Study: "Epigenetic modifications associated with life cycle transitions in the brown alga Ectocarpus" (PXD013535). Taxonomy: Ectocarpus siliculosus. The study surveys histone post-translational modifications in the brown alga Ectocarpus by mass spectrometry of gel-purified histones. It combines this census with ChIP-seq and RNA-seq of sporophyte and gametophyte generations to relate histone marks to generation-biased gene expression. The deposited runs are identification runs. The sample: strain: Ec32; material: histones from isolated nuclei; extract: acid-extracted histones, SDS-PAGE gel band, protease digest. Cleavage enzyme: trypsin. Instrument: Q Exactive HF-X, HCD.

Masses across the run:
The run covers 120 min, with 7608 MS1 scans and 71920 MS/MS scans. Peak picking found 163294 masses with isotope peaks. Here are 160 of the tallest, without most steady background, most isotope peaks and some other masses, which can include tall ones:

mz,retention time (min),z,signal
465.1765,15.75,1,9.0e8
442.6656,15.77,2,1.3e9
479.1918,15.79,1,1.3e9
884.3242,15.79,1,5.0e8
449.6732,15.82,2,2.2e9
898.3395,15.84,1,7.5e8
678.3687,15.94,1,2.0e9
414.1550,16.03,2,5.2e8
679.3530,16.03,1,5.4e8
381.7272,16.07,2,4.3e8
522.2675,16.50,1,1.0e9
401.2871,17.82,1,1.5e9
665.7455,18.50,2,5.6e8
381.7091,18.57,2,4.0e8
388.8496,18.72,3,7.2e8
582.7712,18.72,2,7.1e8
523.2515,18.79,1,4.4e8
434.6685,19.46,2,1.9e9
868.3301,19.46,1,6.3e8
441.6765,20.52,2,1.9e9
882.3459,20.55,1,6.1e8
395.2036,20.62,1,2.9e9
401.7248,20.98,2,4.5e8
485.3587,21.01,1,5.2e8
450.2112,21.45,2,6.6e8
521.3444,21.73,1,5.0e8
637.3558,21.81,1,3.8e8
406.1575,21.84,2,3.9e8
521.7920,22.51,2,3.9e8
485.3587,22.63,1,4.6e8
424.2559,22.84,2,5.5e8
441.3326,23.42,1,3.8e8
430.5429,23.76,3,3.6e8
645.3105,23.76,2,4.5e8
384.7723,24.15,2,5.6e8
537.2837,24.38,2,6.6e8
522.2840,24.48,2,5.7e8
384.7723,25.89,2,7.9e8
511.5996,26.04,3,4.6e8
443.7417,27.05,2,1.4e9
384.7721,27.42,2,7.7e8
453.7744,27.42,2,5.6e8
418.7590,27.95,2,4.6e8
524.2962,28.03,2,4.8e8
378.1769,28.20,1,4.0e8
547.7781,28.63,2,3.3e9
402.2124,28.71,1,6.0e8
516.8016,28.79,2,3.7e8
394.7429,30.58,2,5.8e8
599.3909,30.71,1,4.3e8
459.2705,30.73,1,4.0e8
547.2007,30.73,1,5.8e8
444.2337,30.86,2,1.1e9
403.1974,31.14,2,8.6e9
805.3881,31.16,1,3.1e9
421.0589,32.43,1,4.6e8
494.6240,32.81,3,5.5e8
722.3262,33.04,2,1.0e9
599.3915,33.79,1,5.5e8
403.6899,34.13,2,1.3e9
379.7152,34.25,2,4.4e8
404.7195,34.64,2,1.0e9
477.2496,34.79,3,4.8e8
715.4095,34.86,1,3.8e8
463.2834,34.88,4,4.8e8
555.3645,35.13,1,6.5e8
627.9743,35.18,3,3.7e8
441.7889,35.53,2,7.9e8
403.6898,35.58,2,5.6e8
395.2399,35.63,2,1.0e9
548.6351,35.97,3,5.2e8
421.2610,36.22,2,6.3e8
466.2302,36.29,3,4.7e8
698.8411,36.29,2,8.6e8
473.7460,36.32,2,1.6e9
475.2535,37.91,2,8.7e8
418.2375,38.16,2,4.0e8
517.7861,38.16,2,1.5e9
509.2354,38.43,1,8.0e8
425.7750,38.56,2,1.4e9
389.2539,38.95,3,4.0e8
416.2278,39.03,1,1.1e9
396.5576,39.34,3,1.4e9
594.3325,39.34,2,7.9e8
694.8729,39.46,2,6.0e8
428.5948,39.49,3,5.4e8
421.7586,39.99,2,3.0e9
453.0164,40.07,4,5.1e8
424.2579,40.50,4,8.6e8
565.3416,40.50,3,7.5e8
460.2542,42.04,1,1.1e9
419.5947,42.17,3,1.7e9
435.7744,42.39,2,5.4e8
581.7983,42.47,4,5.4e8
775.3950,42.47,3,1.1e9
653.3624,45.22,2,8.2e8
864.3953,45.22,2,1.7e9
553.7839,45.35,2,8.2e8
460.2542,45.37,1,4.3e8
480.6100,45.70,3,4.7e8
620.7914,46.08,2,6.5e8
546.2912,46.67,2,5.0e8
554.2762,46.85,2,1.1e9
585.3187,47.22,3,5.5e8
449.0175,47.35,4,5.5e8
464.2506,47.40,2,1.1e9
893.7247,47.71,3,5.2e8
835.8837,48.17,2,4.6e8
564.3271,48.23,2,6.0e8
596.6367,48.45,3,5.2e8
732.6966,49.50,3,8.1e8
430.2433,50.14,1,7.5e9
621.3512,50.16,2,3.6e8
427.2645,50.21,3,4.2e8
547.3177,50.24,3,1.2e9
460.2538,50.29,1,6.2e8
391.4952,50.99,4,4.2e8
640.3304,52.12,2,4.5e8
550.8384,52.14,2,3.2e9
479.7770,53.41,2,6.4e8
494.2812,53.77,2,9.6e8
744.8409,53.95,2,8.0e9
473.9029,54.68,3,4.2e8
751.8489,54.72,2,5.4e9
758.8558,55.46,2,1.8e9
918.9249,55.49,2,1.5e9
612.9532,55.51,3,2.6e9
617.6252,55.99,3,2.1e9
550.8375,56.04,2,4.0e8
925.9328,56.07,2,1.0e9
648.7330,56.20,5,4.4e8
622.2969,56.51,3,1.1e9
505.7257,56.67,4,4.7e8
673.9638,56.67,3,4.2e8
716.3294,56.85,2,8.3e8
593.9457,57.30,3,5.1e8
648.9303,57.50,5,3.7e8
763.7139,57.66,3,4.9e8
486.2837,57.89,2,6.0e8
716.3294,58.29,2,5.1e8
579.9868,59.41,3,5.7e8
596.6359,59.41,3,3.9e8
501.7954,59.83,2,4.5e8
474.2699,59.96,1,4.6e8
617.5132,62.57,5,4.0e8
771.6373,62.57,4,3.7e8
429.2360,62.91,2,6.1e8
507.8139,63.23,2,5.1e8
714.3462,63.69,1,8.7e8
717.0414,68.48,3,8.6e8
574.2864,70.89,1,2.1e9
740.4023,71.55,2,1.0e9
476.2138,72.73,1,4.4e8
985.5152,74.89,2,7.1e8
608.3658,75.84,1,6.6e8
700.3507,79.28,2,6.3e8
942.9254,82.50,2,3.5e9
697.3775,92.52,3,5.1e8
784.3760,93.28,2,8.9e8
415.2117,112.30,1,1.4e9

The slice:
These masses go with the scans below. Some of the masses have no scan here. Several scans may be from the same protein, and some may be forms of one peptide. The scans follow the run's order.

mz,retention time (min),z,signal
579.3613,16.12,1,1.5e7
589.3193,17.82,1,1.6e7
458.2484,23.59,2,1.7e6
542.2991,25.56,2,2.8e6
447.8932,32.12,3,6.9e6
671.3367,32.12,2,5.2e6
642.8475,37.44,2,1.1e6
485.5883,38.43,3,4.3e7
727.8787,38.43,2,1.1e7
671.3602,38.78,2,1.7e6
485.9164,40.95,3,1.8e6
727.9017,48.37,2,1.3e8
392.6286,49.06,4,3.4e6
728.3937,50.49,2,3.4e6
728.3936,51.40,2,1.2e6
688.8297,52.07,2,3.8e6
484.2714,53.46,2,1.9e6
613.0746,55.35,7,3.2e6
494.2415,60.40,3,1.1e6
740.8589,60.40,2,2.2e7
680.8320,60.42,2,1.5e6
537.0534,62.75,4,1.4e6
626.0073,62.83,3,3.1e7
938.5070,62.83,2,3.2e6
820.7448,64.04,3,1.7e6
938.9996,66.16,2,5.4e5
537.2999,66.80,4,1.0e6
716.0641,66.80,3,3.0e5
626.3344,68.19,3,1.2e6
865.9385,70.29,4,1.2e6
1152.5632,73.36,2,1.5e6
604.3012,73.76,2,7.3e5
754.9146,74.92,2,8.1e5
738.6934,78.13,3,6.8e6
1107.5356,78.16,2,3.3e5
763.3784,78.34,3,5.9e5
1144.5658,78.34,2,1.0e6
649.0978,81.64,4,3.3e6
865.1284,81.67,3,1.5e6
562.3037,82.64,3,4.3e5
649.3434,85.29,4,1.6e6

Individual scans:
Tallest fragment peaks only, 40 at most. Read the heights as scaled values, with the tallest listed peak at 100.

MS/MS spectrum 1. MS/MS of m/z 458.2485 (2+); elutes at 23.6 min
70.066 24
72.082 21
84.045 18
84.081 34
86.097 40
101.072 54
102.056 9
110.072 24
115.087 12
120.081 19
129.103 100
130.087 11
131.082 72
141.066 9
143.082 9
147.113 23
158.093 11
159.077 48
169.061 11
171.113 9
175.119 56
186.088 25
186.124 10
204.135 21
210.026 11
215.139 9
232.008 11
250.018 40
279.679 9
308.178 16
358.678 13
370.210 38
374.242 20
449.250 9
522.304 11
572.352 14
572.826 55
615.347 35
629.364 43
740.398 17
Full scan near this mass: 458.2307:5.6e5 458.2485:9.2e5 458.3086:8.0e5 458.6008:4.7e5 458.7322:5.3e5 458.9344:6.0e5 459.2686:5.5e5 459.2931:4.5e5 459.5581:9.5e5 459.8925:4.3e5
Top candidate: SAQGPTGLGK 0.99
Peak annotations:
imm. P 70.066
imm. Q-NH3 84.045
imm. K-NH3 84.081
imm. L/I 86.097
imm. Q 101.072
y1-H2O 129.103
y1-NH3 130.087
a2 131.082
b2-H2O 141.066
y1 147.113
b2 159.077
y2-H2O 186.124
y2 204.135
y8-H2O++ 370.210
y4 374.242
y7 629.364
y8-NH3 740.398

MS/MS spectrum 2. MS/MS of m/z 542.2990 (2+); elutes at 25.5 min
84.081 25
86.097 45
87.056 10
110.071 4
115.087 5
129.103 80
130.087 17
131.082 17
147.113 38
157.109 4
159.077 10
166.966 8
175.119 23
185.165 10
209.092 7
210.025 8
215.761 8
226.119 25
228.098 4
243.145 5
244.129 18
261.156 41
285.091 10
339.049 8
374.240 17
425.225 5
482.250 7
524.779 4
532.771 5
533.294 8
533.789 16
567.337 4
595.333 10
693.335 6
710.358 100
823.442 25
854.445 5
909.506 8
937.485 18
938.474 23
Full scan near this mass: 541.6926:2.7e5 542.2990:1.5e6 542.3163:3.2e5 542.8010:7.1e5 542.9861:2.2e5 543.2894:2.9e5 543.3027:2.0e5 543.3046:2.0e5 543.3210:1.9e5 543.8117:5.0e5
Top candidate: RGPNGLDINK 0.99
Peak annotations:
imm. K-NH3 84.081
imm. L/I 86.097
imm. N 87.056
y1-H2O 129.103
y1-NH3 130.087
y1 147.113
y2-H2O 243.145
y2-NH3 244.129
y2 261.156
y3 374.240
b4 425.225
b5 482.250
parent-H2O++ 533.294
parent-NH3++ 533.789
a6 567.337
b6 595.333
b7-NH3 693.335
b7 710.358
b8 823.442
b9 937.485

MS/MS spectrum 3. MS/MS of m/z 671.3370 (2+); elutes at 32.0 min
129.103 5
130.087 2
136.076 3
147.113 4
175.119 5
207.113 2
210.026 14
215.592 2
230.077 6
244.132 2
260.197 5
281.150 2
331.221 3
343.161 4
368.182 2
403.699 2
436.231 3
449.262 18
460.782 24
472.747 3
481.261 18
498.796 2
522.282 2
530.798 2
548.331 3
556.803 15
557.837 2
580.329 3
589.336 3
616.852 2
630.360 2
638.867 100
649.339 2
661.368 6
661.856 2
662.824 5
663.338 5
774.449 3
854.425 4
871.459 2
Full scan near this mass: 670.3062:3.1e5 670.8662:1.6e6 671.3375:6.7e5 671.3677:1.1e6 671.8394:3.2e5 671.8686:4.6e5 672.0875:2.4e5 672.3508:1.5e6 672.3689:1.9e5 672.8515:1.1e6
Top candidate: NDIQPWQERR 0.98
Peak annotations:
y1 175.119
b2 230.077
y2 331.221
b3 343.161
y6++ 436.231
y8++ 556.803
parent-NH3++ 662.824
y6-NH3 854.425
y6 871.459

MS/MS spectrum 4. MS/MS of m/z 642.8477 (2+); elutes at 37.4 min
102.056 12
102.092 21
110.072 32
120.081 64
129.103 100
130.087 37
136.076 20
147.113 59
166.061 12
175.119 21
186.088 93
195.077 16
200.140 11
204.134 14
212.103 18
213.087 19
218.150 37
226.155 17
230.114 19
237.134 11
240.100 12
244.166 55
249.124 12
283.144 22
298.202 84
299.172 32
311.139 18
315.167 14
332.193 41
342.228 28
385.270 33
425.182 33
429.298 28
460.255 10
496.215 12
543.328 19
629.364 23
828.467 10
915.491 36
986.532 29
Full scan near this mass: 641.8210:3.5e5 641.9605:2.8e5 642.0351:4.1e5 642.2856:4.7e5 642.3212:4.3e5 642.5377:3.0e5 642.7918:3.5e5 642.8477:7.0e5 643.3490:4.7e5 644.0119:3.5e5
Relative to scan 1, this peptide measures about 369.20 Da heavier. Recurring here: that scan's y1, y2 and y7.
Top candidate: ANIASAQGPTGLGK 0.99
Peak annotations:
y1-H2O 129.103
y1-NH3 130.087
y1 147.113
b2 186.088
y2 204.134
int(ASA-H2O) 212.103
int(ASA) 230.114
b3 299.172
y7 629.364
y9 828.467
y10 915.491
y11 986.532

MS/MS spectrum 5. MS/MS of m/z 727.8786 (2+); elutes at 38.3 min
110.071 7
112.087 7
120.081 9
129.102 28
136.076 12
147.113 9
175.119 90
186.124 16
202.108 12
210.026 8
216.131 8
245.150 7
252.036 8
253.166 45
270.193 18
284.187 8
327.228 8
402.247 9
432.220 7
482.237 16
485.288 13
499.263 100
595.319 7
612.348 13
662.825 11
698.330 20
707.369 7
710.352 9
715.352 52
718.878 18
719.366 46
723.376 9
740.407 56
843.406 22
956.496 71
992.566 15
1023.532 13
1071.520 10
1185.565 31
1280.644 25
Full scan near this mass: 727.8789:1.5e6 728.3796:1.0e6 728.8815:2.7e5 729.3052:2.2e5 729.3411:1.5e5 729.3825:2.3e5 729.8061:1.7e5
Top candidate: IRNDIQPWQER 0.99
Peak annotations:
imm. R-NH3 112.087
y1 175.119
b2-NH3 253.166
b2 270.193
y3 432.220
b4-NH3 482.237
b4 499.263
b5-NH3 595.319
b5 612.348
y10-NH3++ 662.825
y5-NH3 698.330
y5 715.352
parent-H2O++ 718.878
parent-NH3++ 719.366
b6-NH3 723.376
b6 740.407
y6 843.406
y7 956.496
b8 1023.532
y8 1071.520
y9 1185.565
b10 1280.644

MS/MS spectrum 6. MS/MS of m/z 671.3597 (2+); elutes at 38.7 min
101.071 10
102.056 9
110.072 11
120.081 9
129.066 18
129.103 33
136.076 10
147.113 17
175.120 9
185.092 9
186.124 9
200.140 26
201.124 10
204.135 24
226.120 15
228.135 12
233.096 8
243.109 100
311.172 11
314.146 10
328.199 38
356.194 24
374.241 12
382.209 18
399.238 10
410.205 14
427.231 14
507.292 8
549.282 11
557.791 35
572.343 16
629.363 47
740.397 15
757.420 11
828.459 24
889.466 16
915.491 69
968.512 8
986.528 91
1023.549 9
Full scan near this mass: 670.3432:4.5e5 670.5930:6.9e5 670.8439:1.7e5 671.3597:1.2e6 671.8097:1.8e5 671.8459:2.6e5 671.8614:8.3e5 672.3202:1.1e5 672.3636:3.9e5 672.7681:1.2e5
Compared with scan 4, the neutral mass is about 57.02 Da heavier. Recurring here: scan 4's y1, y2, y7, y9, y10 and y11. Moved by the same mass: that scan's b2 to 243.109 (b3 here), b3 to 356.194 (b4 here).
Top candidate: GANIASAQGPTGLGK 0.99
Peak annotations:
a2 101.071
b2 129.066
y1-H2O 129.103
y1 147.113
y2-H2O 186.124
int(NI-CO) 200.140
y2 204.135
int(NI) 228.135
b3 243.109
a4 328.199
b4 356.194
y4 374.241
a5 399.238
b5-NH3 410.205
b5 427.231
y6 572.343
y7 629.363
y8-NH3 740.397
y8 757.420
y9 828.459
y10 915.491
y11-H2O 968.512
y11 986.528

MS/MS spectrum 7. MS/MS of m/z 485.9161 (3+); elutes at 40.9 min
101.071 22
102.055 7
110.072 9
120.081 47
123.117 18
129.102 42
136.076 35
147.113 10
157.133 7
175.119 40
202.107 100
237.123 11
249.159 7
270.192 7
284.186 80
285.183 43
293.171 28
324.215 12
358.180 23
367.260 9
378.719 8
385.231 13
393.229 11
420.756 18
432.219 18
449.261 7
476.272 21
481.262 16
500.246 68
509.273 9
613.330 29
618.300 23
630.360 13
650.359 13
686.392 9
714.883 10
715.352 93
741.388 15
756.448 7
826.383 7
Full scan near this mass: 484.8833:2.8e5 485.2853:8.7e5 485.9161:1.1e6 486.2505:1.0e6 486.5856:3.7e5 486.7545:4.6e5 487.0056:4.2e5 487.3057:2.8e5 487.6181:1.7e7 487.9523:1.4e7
Against scan 5, the neutral mass is about 0.98 Da heavier. Recurring here: that scan's b2, y1, y3 and y5. Moved by the same mass: that scan's b4 to 500.246, b5 to 613.330, b6 to 741.388.
Top candidate: IRN(deam)DIQPWQER 0.98
Peak annotations:
imm. Q 101.071
imm. E 102.055
y1 175.119
b2 270.192
y5++ 358.180
y3 432.219
b4 500.246
b5 613.330
y4 618.300
y5 715.352
b6 741.388
y6-NH3 826.383

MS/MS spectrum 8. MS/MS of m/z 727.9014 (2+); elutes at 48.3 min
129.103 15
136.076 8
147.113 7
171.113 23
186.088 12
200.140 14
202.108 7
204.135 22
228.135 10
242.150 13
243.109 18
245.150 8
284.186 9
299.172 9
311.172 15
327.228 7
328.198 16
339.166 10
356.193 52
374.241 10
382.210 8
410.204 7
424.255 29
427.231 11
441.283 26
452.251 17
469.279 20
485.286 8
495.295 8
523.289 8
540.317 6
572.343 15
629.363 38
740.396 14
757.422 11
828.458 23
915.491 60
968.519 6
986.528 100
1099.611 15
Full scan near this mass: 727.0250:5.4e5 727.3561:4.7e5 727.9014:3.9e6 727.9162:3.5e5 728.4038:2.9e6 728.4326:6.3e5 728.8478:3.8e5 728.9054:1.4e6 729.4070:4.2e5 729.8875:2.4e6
Relative to scan 6, the neutral mass is about 113.08 Da heavier. Recurring here: scan 6's y2, y4, y6, y7, y8, y9, y10 and y11. Moved by the same mass: scan 6's b2 to 242.150 (b3 here), b3 to 356.193 (b4 here), b4 to 469.279 (b5 here), b5 to 540.317 (b6 here).
Top candidate: LGANIASAQGPTGLGK 0.99
Peak annotations:
y1-H2O 129.103
y1 147.113
b2 171.113
int(AN) 186.088
int(NI-CO) 200.140
y2 204.135
int(NI) 228.135
b3 242.150
int(GAN) 243.109
int(ANI) 299.172
a4 328.198
b4-NH3 339.166
b4 356.193
y4 374.241
a5 441.283
b5-NH3 452.251
b5 469.279
b6-NH3 523.289
b6 540.317
y6 572.343
y7 629.363
y8-NH3 740.396
y8 757.422
y9 828.458
y10 915.491
y11-H2O 968.519
y11 986.528
y12 1099.611

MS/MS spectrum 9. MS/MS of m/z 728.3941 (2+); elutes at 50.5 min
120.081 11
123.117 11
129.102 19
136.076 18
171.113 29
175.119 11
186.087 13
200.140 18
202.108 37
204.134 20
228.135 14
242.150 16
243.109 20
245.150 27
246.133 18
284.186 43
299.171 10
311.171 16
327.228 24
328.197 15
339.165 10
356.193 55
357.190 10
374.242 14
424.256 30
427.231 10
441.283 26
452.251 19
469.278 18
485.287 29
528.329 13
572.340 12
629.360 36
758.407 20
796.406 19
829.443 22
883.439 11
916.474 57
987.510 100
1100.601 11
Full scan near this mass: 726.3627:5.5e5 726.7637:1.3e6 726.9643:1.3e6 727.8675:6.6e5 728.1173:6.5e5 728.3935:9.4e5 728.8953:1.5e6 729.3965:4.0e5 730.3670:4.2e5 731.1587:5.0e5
Against scan 8, this peptide measures about 0.99 Da heavier. Recurring here: scan 8's b2, b3, b4, b5, y2, y4, y6 and y7. Shifted by that mass: scan 8's y8 to 758.407, y9 to 829.443, y10 to 916.474, y11 to 987.510, y12 to 1100.601.
Top candidate: LGANIASAQ(deam)GPTGLGK 0.99
Peak annotations:
y1-H2O 129.102
b2 171.113
int(AN) 186.087
int(NI-CO) 200.140
y2 204.134
int(NI) 228.135
b3 242.150
int(GAN) 243.109
int(ANI) 299.171
a4 328.197
b4-NH3 339.165
b4 356.193
y4 374.242
a5 441.283
b5-NH3 452.251
b5 469.278
y6 572.340
y7 629.360
y8 758.407
y9 829.443
y10 916.474
y11 987.510
y12 1100.601

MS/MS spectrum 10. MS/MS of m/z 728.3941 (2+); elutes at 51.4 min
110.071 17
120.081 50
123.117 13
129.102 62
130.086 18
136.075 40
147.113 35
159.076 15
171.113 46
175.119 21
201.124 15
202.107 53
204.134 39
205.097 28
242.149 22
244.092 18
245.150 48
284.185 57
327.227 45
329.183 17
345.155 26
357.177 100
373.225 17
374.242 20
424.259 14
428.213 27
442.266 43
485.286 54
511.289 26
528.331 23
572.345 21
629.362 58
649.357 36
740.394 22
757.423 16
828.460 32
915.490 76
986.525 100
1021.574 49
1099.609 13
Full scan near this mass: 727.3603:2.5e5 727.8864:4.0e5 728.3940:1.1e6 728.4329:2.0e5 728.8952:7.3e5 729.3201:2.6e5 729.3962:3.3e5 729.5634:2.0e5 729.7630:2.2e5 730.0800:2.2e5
The same precursor as scan 9. A modification may sit on another residue here, which would move the fragments between the two sites. The peaks in common include that scan's b2, b3, y2, y4, y6 and y7.
Top candidate: LGAN(deam)IASAQGPTGLGK 0.99
Peak annotations:
y1-H2O 129.102
y1-NH3 130.086
y1 147.113
int(AS) 159.076
b2 171.113
y2 204.134
b3 242.149
int(GAN(deam)) 244.092
a4 329.183
b4 357.177
y4 374.242
y6 572.345
y7 629.362
y8-NH3 740.394
y8 757.423
y9 828.460
y10 915.490
y11 986.525
y12 1099.609

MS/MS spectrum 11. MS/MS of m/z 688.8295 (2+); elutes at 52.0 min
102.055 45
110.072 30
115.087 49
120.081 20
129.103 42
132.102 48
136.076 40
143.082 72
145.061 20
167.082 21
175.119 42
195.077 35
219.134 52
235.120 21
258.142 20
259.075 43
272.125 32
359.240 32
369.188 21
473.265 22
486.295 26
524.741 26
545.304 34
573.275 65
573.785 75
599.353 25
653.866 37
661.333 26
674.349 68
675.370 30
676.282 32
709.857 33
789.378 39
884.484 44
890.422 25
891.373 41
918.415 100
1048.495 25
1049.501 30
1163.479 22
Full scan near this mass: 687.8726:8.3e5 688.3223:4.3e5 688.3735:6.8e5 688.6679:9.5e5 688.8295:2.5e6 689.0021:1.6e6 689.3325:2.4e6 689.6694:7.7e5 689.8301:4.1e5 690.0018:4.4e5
Top candidate: AAEYM(ox)THAPLGSL 0.80 / something unlisted 0.20
Peak annotations:
imm. E 102.055
imm. H 110.072
a2 115.087
y1 132.102
imm. Y 136.076
b2 143.082
y2 219.134
y3-H2O 258.142
b3 272.125
y5 486.295
b8 891.373

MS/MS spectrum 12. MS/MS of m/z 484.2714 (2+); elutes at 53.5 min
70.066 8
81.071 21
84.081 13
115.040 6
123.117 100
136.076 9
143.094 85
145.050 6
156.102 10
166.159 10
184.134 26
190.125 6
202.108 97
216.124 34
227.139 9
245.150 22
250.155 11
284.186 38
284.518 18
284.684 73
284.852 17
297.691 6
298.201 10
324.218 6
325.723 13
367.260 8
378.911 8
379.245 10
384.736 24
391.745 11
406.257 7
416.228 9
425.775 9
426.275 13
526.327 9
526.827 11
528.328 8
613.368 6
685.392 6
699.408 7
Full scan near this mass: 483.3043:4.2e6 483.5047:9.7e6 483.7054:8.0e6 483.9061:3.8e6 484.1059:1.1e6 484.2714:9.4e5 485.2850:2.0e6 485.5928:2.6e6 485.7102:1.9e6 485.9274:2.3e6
Top candidate: APWVEPLR 0.60 / something unlisted 0.40
Peak annotations:
imm. P 70.066
y5 613.368

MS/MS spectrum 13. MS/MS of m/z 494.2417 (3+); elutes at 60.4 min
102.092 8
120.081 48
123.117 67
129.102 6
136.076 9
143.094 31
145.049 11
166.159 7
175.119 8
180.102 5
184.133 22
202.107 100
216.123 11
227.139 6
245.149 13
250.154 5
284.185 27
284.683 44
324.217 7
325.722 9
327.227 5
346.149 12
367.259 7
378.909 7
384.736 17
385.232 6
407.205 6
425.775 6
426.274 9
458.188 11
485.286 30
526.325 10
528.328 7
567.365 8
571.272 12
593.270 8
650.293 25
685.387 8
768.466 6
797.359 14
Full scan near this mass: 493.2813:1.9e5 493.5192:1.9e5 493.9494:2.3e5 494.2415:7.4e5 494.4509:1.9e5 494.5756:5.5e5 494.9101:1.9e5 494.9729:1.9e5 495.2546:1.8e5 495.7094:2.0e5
Top candidate: SPSGEIIFGGETMR 0.99
Peak annotations:
imm. F 120.081
y1 175.119
y3 407.205
b5 458.188
b6 571.272
y5 593.270
y6 650.293
y7 797.359

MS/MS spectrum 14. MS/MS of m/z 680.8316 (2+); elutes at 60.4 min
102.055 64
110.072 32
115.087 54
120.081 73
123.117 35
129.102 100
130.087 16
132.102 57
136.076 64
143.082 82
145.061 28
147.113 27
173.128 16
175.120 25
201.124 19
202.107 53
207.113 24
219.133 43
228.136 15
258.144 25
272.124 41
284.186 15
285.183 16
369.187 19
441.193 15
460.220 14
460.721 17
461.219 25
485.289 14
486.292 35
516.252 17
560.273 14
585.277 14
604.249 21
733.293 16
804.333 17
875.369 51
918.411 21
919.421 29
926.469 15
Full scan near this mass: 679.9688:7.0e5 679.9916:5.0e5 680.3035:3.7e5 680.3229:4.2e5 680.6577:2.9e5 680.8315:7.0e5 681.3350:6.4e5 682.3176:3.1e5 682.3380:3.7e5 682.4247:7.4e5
Top candidate: AAEYMTHAPLGSL 0.99
Peak annotations:
imm. E 102.055
imm. H 110.072
a2 115.087
y1 132.102
imm. Y 136.076
b2 143.082
int(GS) 145.061
y2-H2O 201.124
y2 219.133
y3-H2O 258.144
b3 272.124
int(MTHA) 441.193
y5 486.292
b7 804.333
b8 875.369
y9 926.469

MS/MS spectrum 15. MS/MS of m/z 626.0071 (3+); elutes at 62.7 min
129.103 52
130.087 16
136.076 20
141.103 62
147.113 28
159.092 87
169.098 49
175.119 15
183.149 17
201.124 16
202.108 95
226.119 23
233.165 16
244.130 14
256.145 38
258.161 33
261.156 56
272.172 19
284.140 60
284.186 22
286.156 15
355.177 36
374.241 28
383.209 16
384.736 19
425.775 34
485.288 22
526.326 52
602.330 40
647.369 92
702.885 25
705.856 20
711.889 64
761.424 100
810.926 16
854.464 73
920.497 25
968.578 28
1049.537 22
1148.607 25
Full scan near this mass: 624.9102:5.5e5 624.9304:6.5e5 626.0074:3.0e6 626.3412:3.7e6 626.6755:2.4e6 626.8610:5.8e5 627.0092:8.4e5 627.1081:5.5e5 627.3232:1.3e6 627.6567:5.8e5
Compared with scan 2, the neutral mass is about 792.42 Da heavier. The peaks in common include that scan's y1, y2 and y3.
Top candidate: APWVEPLRGPNGLDINK 0.90
Peak annotations:
y1-H2O 129.103
y1-NH3 130.087
a2 141.103
y1 147.113
imm. W 159.092
b2 169.098
y2-NH3 244.130
int(PW-CO) 256.145
int(WV-CO) 258.161
y2 261.156
int(PW) 284.140
int(WV) 286.156
b3 355.177
y3 374.241
int(PWV) 383.209
y16+++ 602.330
y12++ 647.369
y13-H2O++ 702.885
y13++ 711.889
y14++ 761.424
y15++ 854.464

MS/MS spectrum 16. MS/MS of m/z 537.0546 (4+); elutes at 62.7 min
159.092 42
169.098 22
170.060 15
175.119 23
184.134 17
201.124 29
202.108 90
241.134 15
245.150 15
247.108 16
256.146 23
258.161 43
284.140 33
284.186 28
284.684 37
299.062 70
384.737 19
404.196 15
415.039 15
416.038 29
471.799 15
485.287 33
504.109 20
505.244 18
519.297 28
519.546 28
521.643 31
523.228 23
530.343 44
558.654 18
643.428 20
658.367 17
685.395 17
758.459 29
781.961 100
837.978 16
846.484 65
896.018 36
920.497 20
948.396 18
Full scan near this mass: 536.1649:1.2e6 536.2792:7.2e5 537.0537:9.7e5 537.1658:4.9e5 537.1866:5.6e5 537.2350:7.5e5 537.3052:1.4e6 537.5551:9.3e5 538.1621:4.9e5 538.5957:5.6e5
Relative to scan 15, this peptide measures about 269.19 Da heavier. Shared peaks include scan 15's b2. Moved by the same mass, divided by the ion's charge: that scan's y2 to 530.343 (y4 here), y3 to 643.428 (y5 here), y12++ to 781.961 (y14++ here), y13++ to 846.484 (y15++ here), y14++ to 896.018 (y16++ here).
Top candidate: APWVEPLRGPNGLDINKIR 0.90
Peak annotations:
imm. W 159.092
b2 169.098
y1 175.119
y18++++ 519.297
y18++++ iso1 519.546
y14+++ 521.643
y4 530.343
y5 643.428
y6 758.459
y14++ 781.961
y15-NH3++ 837.978
y15++ 846.484
y16++ 896.018
b17-H2O++ 920.497

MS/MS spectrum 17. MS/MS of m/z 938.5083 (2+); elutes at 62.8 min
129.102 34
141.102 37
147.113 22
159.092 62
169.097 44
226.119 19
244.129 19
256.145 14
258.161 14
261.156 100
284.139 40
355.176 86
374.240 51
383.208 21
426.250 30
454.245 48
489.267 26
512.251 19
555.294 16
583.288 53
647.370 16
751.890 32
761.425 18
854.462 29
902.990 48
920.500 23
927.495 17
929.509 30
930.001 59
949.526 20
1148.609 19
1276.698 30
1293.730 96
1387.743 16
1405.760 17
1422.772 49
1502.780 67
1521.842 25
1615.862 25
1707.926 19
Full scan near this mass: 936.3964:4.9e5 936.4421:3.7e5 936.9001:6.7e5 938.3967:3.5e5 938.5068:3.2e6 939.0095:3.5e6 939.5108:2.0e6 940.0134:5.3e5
The same neutral mass as scan 15, at another charge and at about the same time. The peaks in common include scan 15's b2, b3, y1, y2, y3, y12++, y14++ and y15++.
Top candidate: APWVEPLRGPNGLDINK 0.99
Peak annotations:
y1-H2O 129.102
a2 141.102
y1 147.113
imm. W 159.092
b2 169.097
y2-NH3 244.129
int(PW-CO) 256.145
y2 261.156
int(PW) 284.139
b3 355.176
y3 374.240
int(PWV) 383.208
a4 426.250
b4 454.245
y4 489.267
int(PWVE) 512.251
a5 555.294
b5 583.288
y12++ 647.370
b14++ 751.890
y14++ 761.425
y15++ 854.462
y16++ 902.990
y9 927.495
parent-H2O++ 929.509
parent-NH3++ 930.001
b8 949.526
y12-NH3 1276.698
y12 1293.730
b13 1387.743
y13 1422.772
b14 1502.780
y14 1521.842
b15 1615.862
y15 1707.926

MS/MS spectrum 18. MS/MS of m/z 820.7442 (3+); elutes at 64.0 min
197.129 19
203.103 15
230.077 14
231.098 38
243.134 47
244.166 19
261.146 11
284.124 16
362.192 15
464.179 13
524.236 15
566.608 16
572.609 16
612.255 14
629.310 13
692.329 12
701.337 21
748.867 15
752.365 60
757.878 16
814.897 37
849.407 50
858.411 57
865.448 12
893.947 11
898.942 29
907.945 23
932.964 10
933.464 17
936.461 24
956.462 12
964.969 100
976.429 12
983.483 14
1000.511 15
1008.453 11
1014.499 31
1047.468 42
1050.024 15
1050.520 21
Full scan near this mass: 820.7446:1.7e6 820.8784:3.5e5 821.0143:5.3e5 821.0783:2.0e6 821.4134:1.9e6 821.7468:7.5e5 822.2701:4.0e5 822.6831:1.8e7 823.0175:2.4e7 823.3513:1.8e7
Top candidate: RAAEYM(ox)THAPLGSLNSVGGVATEI 0.98
Peak annotations:
int(TE-CO) 203.103
int(TE) 231.098
y2-H2O 243.134
y2 261.146
y3 362.192
b9++ 524.236
b11++ 629.310
b13-H2O++ 692.329
b13++ 701.337
b14-H2O++ 748.867
b14++ 757.878
b15++ 814.897
b16-H2O++ 849.407
b16++ 858.411
b17-H2O++ 898.942
b17++ 907.945
b18++ 936.461
b19-NH3++ 956.462
b19++ 964.969
b8 976.429
b20++ 1014.499
b9 1047.468
b21++ 1050.024
b21++ iso1 1050.520

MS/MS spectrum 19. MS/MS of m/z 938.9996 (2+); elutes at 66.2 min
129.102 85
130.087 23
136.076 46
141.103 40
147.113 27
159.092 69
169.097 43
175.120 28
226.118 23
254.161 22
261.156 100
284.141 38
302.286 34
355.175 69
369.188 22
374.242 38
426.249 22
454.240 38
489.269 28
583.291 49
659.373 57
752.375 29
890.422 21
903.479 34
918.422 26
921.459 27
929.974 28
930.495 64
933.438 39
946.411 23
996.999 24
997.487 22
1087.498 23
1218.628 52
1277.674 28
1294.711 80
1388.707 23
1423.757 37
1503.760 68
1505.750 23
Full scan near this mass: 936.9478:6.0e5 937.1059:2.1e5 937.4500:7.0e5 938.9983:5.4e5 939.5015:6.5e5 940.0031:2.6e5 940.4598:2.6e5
Compared with scan 17, this peptide measures about 0.98 Da heavier. Shared peaks include scan 17's b2, b3, b4, b5, y1, y2, y3 and y4. Moved by the same mass, divided by the ion's charge: scan 17's b14 to 1503.760, b14++ to 752.375, y12 to 1294.711, y13 to 1423.757, y16++ to 903.479.
Top candidate: APWVEPLRGPN(deam)GLDINK 0.99
Peak annotations:
y1-H2O 129.102
y1-NH3 130.087
a2 141.103
y1 147.113
imm. W 159.092
b2 169.097
y2 261.156
int(PW) 284.141
b3 355.175
y3 374.242
a4 426.249
b4 454.240
y4 489.269
b5 583.291
y6 659.373
b14++ 752.375
y16++ 903.479
parent-NH3++ 930.495
b11 1218.628
y12-NH3 1277.674
y12 1294.711
y13 1423.757
b14 1503.760

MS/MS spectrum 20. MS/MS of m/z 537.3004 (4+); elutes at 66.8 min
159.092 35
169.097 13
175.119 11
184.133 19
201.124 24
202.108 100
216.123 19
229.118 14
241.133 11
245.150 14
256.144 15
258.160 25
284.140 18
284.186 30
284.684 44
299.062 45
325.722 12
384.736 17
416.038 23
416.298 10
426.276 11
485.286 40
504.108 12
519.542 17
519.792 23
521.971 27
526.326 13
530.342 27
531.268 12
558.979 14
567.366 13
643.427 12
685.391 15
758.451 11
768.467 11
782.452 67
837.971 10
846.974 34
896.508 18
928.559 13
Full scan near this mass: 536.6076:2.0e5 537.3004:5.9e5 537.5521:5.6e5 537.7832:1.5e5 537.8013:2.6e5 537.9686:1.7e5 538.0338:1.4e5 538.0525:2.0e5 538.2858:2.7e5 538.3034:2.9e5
Against scan 16, this peptide measures about 0.98 Da heavier. Shared peaks include that scan's b2, y1, y4, y5 and y6. Moved by the same mass, divided by the ion's charge: that scan's y14++ to 782.452, y14+++ to 521.971, y15++ to 846.974, y16++ to 896.508, y18++++ to 519.542.
Top candidate: APWVEPLRGPN(deam)GLDINKIR 0.90
Peak annotations:
imm. W 159.092
b2 169.097
y1 175.119
y3 416.298
y18++++ 519.542
y18++++ iso1 519.792
y14+++ 521.971
y4 530.342
y5 643.427
y6 758.451
y14++ 782.452
y15-H2O++ 837.971
y15++ 846.974
y16++ 896.508
y8 928.559

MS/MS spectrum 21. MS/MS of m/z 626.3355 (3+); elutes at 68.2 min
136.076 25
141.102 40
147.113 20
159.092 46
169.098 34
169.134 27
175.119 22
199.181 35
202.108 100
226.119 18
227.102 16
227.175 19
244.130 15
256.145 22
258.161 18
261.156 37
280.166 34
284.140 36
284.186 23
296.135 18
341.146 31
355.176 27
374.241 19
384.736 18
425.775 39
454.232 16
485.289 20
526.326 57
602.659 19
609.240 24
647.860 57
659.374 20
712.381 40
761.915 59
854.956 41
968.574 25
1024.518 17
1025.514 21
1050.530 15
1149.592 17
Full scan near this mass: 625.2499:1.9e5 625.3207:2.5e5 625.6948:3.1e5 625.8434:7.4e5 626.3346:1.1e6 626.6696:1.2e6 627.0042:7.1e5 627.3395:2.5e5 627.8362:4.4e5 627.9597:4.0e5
Same neutral mass as scan 19, in a different charge state, but 2 min later. The peaks in common include scan 19's b2, b3, y1, y2, y3 and y6.
Top candidate: APWVEPLRGPN(deam)GLDINK 0.90
Peak annotations:
a2 141.102
y1 147.113
imm. W 159.092
b2 169.098
y2-NH3 244.130
y2 261.156
b3 355.176
y3 374.241
y16+++ 602.659
y12++ 647.860
y6 659.374
y13++ 712.381
y14++ 761.915
y15++ 854.956

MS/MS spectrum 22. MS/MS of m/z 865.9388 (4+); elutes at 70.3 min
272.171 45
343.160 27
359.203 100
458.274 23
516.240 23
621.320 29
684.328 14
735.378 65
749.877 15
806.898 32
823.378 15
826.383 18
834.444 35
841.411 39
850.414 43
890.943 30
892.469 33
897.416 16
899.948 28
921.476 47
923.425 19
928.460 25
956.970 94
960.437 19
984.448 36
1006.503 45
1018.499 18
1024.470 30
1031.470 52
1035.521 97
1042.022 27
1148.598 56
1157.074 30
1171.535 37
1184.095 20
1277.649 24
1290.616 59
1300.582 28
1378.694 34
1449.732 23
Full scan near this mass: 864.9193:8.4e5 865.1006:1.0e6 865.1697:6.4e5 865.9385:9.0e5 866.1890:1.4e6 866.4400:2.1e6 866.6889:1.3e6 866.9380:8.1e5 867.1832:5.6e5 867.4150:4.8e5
Top candidate: RAAEYMTHAPLGSLNSVGGVATEINSVNYVSPR 0.99
Peak annotations:
y2 272.171
y3 359.203
y4 458.274
b9++ 516.240
b13-H2O++ 684.328
y6 735.378
b14++ 749.877
b15++ 806.898
b7 823.378
y7 834.444
b16-H2O++ 841.411
b16++ 850.414
b17-H2O++ 890.943
b17++ 899.948
y8 921.476
b18++ 928.460
b19++ 956.970
b8 960.437
b20++ 1006.503
y9-NH3 1018.499
b9 1031.470
y9 1035.521
b21++ 1042.022
y10 1148.598
b23++ 1157.074
y11 1277.649
y12 1378.694
y13 1449.732
Looks chimeric with: VGYLEFTYQDNDIR, 2+, precursor 866.91. Ions: y7 923.425, y8 1024.470, y9 1171.535, y10 1300.582

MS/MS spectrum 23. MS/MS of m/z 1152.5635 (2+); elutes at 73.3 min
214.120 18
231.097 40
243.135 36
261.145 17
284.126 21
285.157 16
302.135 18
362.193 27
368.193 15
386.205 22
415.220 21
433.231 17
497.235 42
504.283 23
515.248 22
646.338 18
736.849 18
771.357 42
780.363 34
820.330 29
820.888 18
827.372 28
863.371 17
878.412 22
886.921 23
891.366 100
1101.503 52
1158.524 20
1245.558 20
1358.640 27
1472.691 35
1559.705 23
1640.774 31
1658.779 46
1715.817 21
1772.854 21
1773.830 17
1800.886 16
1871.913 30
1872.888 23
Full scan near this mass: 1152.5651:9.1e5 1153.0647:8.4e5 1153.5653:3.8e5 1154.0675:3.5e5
Against scan 18, this peptide measures about 156.10 Da lighter. The peaks in common include that scan's y2 and y3. Moved by the same mass, divided by the ion's charge: scan 18's b8 to 820.330 (b7 here), b9 to 891.366 (b8 here), b15++ to 736.849 (b14++ here), b16++ to 780.363 (b15++ here), b19++ to 886.921 (b18++ here).
Top candidate: AAEYM(ox)THAPLGSLNSVGGVATEI 0.98
Peak annotations:
int(VGG) 214.120
int(TE) 231.097
y2-H2O 243.135
y2 261.145
int(ATE-H2O) 284.126
int(GGVA) 285.157
int(ATE) 302.135
y3 362.193
y4-H2O 415.220
y4 433.231
y7 646.338
b14++ 736.849
b15-H2O++ 771.357
b15++ 780.363
b7 820.330
b16-H2O++ 820.888
b8-CH4SO 827.372
a8 863.371
b18-NH3++ 878.412
b18++ 886.921
b8 891.366
b10 1101.503
b11 1158.524
b12 1245.558
b13 1358.640
b14 1472.691
b15 1559.705
b16-H2O 1640.774
b16 1658.779
b17 1715.817
b18 1772.854
b19 1871.913

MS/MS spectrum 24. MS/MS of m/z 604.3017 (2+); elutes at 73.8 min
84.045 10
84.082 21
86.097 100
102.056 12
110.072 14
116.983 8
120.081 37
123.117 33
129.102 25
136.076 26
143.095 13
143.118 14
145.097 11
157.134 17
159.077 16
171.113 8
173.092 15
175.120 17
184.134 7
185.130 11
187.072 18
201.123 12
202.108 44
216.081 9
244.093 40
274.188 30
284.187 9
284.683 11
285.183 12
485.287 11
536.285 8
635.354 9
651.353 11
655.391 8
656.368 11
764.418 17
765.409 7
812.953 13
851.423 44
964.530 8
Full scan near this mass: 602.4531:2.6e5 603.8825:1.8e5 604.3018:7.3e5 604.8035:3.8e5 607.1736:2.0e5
Top candidate: DAGLSEVFDVR 0.99
Peak annotations:
imm. E-H2O 84.045
imm. L/I 86.097
imm. E 102.056
imm. F 120.081
int(GL-CO) 143.118
a2 159.077
int(GL) 171.113
y1 175.120
b2 187.072
int(LS) 201.123
b3 244.093
y2 274.188
y4 536.285
y5 635.354
y7 851.423

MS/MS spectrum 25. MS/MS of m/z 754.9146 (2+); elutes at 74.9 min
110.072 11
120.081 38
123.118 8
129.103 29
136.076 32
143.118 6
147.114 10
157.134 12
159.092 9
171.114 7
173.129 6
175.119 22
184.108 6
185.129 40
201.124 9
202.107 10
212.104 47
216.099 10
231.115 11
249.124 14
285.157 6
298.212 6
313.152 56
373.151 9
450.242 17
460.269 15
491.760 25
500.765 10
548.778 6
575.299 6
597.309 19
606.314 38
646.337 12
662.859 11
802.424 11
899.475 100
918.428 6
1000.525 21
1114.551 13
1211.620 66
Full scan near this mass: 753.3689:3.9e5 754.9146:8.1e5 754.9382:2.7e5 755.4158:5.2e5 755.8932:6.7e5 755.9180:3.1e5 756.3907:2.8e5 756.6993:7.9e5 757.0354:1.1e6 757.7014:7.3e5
Top candidate: LAIPNTPGVADVWR 0.99
Peak annotations:
int(VA-CO) 143.118
a2 157.134
imm. W 159.092
int(VA) 171.114
y1 175.119
int(PN-CO) 184.108
b2 185.129
int(PN) 212.104
int(NT) 216.099
b3 298.212
int(PNT) 313.152
y8++ 450.242
y3 460.269
y9-H2O++ 491.760
y9++ 500.765
y10-H2O++ 548.778
y4 575.299
y11-H2O++ 597.309
y11++ 606.314
y5 646.337
y12++ 662.859
y7 802.424
y8 899.475
y9 1000.525
y11 1211.620

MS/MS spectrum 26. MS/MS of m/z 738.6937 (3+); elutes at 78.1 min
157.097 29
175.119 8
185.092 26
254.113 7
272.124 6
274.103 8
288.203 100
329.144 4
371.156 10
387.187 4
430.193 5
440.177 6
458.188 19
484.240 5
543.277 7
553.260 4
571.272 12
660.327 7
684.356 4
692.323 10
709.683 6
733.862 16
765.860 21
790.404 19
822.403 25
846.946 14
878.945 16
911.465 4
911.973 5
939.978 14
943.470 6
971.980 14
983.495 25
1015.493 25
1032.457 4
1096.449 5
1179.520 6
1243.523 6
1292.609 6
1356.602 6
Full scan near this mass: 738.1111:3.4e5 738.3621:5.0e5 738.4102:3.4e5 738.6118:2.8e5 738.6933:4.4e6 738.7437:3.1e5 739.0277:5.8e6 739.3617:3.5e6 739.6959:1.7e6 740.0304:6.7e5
Relative to scan 13, the neutral mass is about 733.36 Da heavier. The peaks in common include scan 13's b5, b6 and y1.
Top candidate: SPSGEIIFGGETM(ox)RFWDLR 0.99
Peak annotations:
a2 157.097
y1 175.119
b2 185.092
b3-H2O 254.113
b3 272.124
int(SGE) 274.103
y2 288.203
b4 329.144
int(PSGE) 371.156
int(SGEI) 387.187
a5 430.193
b5-H2O 440.177
b5 458.188
int(PSGEI) 484.240
a6 543.277
b6-H2O 553.260
b6 571.272
y11-CH4SO++ 660.327
b7 684.356
y11++ 692.323
y18+++ 709.683
y12-CH4SO++ 733.862
y12++ 765.860
y13-CH4SO++ 790.404
y13++ 822.403
y14-CH4SO++ 846.946
y14++ 878.945
y15-CH4SO++ 911.465
y15-CH4SO++ iso1 911.973
y16-CH4SO++ 939.978
y15++ 943.470
y16++ 971.980
y17-CH4SO++ 983.495
y17++ 1015.493

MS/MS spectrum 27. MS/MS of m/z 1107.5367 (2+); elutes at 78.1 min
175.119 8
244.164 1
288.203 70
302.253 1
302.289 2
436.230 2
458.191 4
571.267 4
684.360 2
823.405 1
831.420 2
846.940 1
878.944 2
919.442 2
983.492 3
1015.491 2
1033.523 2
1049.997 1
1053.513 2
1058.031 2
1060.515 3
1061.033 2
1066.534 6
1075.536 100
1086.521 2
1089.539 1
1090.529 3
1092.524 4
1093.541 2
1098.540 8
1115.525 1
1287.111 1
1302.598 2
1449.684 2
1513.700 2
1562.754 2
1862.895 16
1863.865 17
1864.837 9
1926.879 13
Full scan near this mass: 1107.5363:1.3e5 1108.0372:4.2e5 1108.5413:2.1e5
The same neutral mass as scan 26, at another charge and at about the same time. Recurring here: scan 26's b5, b6, b7, y1, y2, y14++ and y17++.
Top candidate: SPSGEIIFGGETM(ox)RFWDLR 0.90
Peak annotations:
y1 175.119
y2 288.203
b5 458.191
b6 571.267
b7 684.360
b8 831.420
y14-CH4SO++ 846.940
y14++ 878.944
y17-CH4SO++ 983.492
y17++ 1015.491
parent-CH4SO++ 1075.536
parent-H2O++ 1098.540
y12-NH3 1513.700
b17 1926.879

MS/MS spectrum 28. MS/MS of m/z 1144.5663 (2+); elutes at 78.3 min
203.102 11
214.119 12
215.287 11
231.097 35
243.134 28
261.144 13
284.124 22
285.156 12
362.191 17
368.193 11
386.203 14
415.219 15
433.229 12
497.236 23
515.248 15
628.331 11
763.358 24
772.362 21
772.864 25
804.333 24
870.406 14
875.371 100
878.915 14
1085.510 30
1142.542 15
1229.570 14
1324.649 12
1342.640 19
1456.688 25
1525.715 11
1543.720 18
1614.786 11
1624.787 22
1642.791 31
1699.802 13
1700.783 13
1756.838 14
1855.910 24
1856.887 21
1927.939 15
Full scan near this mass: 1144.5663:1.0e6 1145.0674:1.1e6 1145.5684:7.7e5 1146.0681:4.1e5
Relative to scan 23, this peptide measures about 15.99 Da lighter. The peaks in common include scan 23's y2, y3 and y4. Shifted by that mass: that scan's b7 to 804.333, b8 to 875.371, b10 to 1085.510, b11 to 1142.542, b12 to 1229.570.
Top candidate: AAEYMTHAPLGSLNSVGGVATEI 0.99
Peak annotations:
int(TE-CO) 203.102
int(VGG) 214.119
int(TE) 231.097
y2-H2O 243.134
y2 261.144
int(GGVA) 285.156
y3 362.191
y4-H2O 415.219
y4 433.229
y7-H2O 628.331
b15-H2O++ 763.358
b15++ 772.362
b15++ iso1 772.864
b7 804.333
b18-NH3++ 870.406
b8 875.371
b18++ 878.915
b10 1085.510
b11 1142.542
b12 1229.570
b13-H2O 1324.649
b13 1342.640
b14 1456.688
b15-H2O 1525.715
b15 1543.720
a16 1614.786
b16-H2O 1624.787
b16 1642.791
b17 1699.802
b18 1756.838
b19 1855.910

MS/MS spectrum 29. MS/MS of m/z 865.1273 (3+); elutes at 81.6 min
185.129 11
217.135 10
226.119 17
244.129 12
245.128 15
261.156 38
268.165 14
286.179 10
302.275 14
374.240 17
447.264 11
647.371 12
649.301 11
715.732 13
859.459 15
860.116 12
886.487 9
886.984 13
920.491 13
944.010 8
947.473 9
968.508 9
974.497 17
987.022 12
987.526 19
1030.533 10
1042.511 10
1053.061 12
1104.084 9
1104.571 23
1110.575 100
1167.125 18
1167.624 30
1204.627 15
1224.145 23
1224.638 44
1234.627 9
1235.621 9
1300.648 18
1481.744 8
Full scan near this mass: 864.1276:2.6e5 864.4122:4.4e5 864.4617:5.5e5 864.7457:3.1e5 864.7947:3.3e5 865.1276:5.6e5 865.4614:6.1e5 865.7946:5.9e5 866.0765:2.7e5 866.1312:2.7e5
Compared with scan 17, this peptide measures about 717.36 Da heavier. Recurring here: scan 17's y2, y3 and y12++. Shifted by that mass, divided by the ion's charge: that scan's b5 to 1300.648 (b10 here), b14++ to 1110.575 (b19++ here).
Top candidate: FWDLRAPWVEPLRGPNGLDINK 0.60 / something unlisted 0.40
Peak annotations:
y2-NH3 244.129
y2 261.156
y3 374.240
y12++ 647.371
parent-NH3+++ 859.459
b17-H2O++ 987.526
b18++ 1053.061
b19++ 1110.575
b20++ 1167.125
b20++ iso1 1167.624
b21++ 1224.145
b21++ iso1 1224.638
b10 1300.648

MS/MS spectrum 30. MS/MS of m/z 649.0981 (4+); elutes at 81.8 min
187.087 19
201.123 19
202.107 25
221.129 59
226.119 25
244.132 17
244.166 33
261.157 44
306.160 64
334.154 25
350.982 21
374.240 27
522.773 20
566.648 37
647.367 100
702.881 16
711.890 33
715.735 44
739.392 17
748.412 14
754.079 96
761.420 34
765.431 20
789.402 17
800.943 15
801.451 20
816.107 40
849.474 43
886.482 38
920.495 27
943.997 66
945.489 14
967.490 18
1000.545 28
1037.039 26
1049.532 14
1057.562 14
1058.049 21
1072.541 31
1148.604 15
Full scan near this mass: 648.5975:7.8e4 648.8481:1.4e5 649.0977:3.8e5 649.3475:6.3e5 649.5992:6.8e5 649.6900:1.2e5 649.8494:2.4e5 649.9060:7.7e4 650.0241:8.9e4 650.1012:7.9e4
Compared with scan 17, the neutral mass is about 717.36 Da heavier. Shared peaks include scan 17's y2, y3, y12++ and y14++. Shifted by that mass: scan 17's b3 to 1072.541 (b8 here).
Top candidate: FWDLRAPWVEPLRGPNGLDINK 0.90
Peak annotations:
y2-NH3 244.132
y2 261.157
a2 306.160
b2 334.154
y3 374.240
y12++ 647.367
y13-H2O++ 702.881
y13++ 711.890
y19+++ 715.735
y20+++ 754.079
y14++ 761.420
b6 789.402
y21+++ 816.107
b8 1072.541

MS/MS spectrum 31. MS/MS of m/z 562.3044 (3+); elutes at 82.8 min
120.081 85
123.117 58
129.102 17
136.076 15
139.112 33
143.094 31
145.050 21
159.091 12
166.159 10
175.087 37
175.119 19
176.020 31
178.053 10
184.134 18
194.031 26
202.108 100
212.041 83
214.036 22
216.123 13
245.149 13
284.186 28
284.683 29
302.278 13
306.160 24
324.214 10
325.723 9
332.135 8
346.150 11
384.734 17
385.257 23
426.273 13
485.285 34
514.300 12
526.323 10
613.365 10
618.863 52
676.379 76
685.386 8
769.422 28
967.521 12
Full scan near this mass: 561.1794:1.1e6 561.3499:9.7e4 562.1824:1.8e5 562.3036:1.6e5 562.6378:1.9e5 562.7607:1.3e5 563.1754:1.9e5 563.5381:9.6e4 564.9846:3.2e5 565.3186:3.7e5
Top candidate: FWDLRAPWVEPLR 0.99
Peak annotations:
imm. F 120.081
imm. W 159.091
y1 175.119
a2 306.160
y3 385.257
y4 514.300
y5 613.365
y10++ 618.863
y11++ 676.379
y12++ 769.422
y8 967.521

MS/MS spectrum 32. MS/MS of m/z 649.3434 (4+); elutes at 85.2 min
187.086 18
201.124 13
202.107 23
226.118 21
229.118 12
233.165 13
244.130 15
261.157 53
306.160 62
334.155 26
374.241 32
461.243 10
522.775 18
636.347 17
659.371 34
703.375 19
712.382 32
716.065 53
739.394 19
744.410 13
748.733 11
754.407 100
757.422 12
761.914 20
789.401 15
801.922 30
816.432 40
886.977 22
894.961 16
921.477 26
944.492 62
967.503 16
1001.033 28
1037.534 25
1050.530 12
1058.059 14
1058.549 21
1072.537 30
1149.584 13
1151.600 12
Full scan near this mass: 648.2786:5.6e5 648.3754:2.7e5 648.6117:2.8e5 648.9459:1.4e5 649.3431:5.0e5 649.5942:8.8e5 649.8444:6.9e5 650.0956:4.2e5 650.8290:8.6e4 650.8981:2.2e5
Against scan 30, the neutral mass is about 0.98 Da heavier. The peaks in common include that scan's b2, b6, b8, y2 and y3. Shifted by that mass, divided by the ion's charge: scan 30's y13++ to 712.382, y14++ to 761.914, y19+++ to 716.065, y20+++ to 754.407, y21+++ to 816.432.
Top candidate: FWDLRAPWVEPLRGPN(deam)GLDINK 0.80 / something unlisted 0.20
Peak annotations:
int(DL-CO) 201.124
int(DL) 229.118
y2-NH3 244.130
y2 261.157
a2 306.160
b2 334.155
y3 374.241
int(PLRGPN(deam)) 636.347
y6 659.371
y13-H2O++ 703.375
y13++ 712.382
y19+++ 716.065
y20+++ 754.407
y14++ 761.914
b6 789.401
y21+++ 816.432
y16-NH3++ 894.961
b8 1072.537

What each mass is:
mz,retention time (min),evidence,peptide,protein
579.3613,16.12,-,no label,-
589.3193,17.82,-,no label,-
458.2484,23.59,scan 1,SAQGPTGLGK,psbC
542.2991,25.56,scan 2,RGPNGLDINK,psbC
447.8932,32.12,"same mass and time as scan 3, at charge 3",NDIQPWQERR,psbC
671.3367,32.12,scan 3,NDIQPWQERR,psbC
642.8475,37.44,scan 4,ANIASAQGPTGLGK,psbC
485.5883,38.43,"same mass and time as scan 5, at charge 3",IRNDIQPWQER,psbC
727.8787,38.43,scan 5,IRNDIQPWQER,psbC
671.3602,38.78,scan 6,GANIASAQGPTGLGK,psbC
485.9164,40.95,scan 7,IRN(deam)DIQPWQER,psbC
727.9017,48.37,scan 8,LGANIASAQGPTGLGK,psbC
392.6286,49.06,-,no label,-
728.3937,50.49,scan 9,LGANIASAQ(deam)GPTGLGK,psbC
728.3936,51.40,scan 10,LGAN(deam)IASAQGPTGLGK,psbC
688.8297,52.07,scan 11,AAEYM(ox)THAPLGSL (uncertain),"psbC, if the peptide is right"
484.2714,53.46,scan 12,APWVEPLR (uncertain),"psbC, if the peptide is right"
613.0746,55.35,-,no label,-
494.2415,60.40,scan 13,SPSGEIIFGGETMR,psbC
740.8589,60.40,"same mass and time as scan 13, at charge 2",SPSGEIIFGGETMR,psbC
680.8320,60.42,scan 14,AAEYMTHAPLGSL,psbC
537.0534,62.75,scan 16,APWVEPLRGPNGLDINKIR,psbC
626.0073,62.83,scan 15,APWVEPLRGPNGLDINK,psbC
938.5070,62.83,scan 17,APWVEPLRGPNGLDINK,psbC
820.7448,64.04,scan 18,RAAEYM(ox)THAPLGSLNSVGGVATEI,psbC
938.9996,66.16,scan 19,APWVEPLRGPN(deam)GLDINK,psbC
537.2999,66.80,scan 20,APWVEPLRGPN(deam)GLDINKIR,psbC
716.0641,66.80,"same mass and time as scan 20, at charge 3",APWVEPLRGPN(deam)GLDINKIR,psbC
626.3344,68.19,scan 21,APWVEPLRGPN(deam)GLDINK,psbC
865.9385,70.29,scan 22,RAAEYMTHAPLGSLNSVGGVATEINSVNYVSPR,psbC
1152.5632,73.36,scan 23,AAEYM(ox)THAPLGSLNSVGGVATEI,psbC
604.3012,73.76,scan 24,DAGLSEVFDVR,RHD3c
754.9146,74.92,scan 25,LAIPNTPGVADVWR,RHD3c
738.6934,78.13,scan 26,SPSGEIIFGGETM(ox)RFWDLR,psbC
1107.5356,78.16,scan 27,SPSGEIIFGGETM(ox)RFWDLR,psbC
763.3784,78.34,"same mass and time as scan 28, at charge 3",AAEYMTHAPLGSLNSVGGVATEI,psbC
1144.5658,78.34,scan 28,AAEYMTHAPLGSLNSVGGVATEI,psbC
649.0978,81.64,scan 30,FWDLRAPWVEPLRGPNGLDINK,psbC
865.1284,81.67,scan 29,FWDLRAPWVEPLRGPNGLDINK (uncertain),"psbC, if the peptide is right"
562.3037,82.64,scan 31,FWDLRAPWVEPLR,psbC
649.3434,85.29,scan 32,FWDLRAPWVEPLRGPN(deam)GLDINK (uncertain),"psbC, if the peptide is right"

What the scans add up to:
- Scans 1, 2, 3, 4, 5, 6, 7, 8, 9, 10, 13, 14, 15, 16, 17, 18, 19, 20, 21, 22, 23, 26, 27, 28, 30 and 31: 17 peptides of Photosystem II CP43 reaction center protein (psbC, D1J6Z5). These scans cover residues 325-340 and 345-424 of its 474 residues. Scans 11, 12, 29 and 32 may belong here too.
- Scans 24 and 25: 2 peptides of RHD3c, RHD3/Sey1 family GTPase involved in the ER-to-Golgi traffic (RHD3c, D8LCC3). These scans cover residues 226-236 and 476-489 of its 618 residues.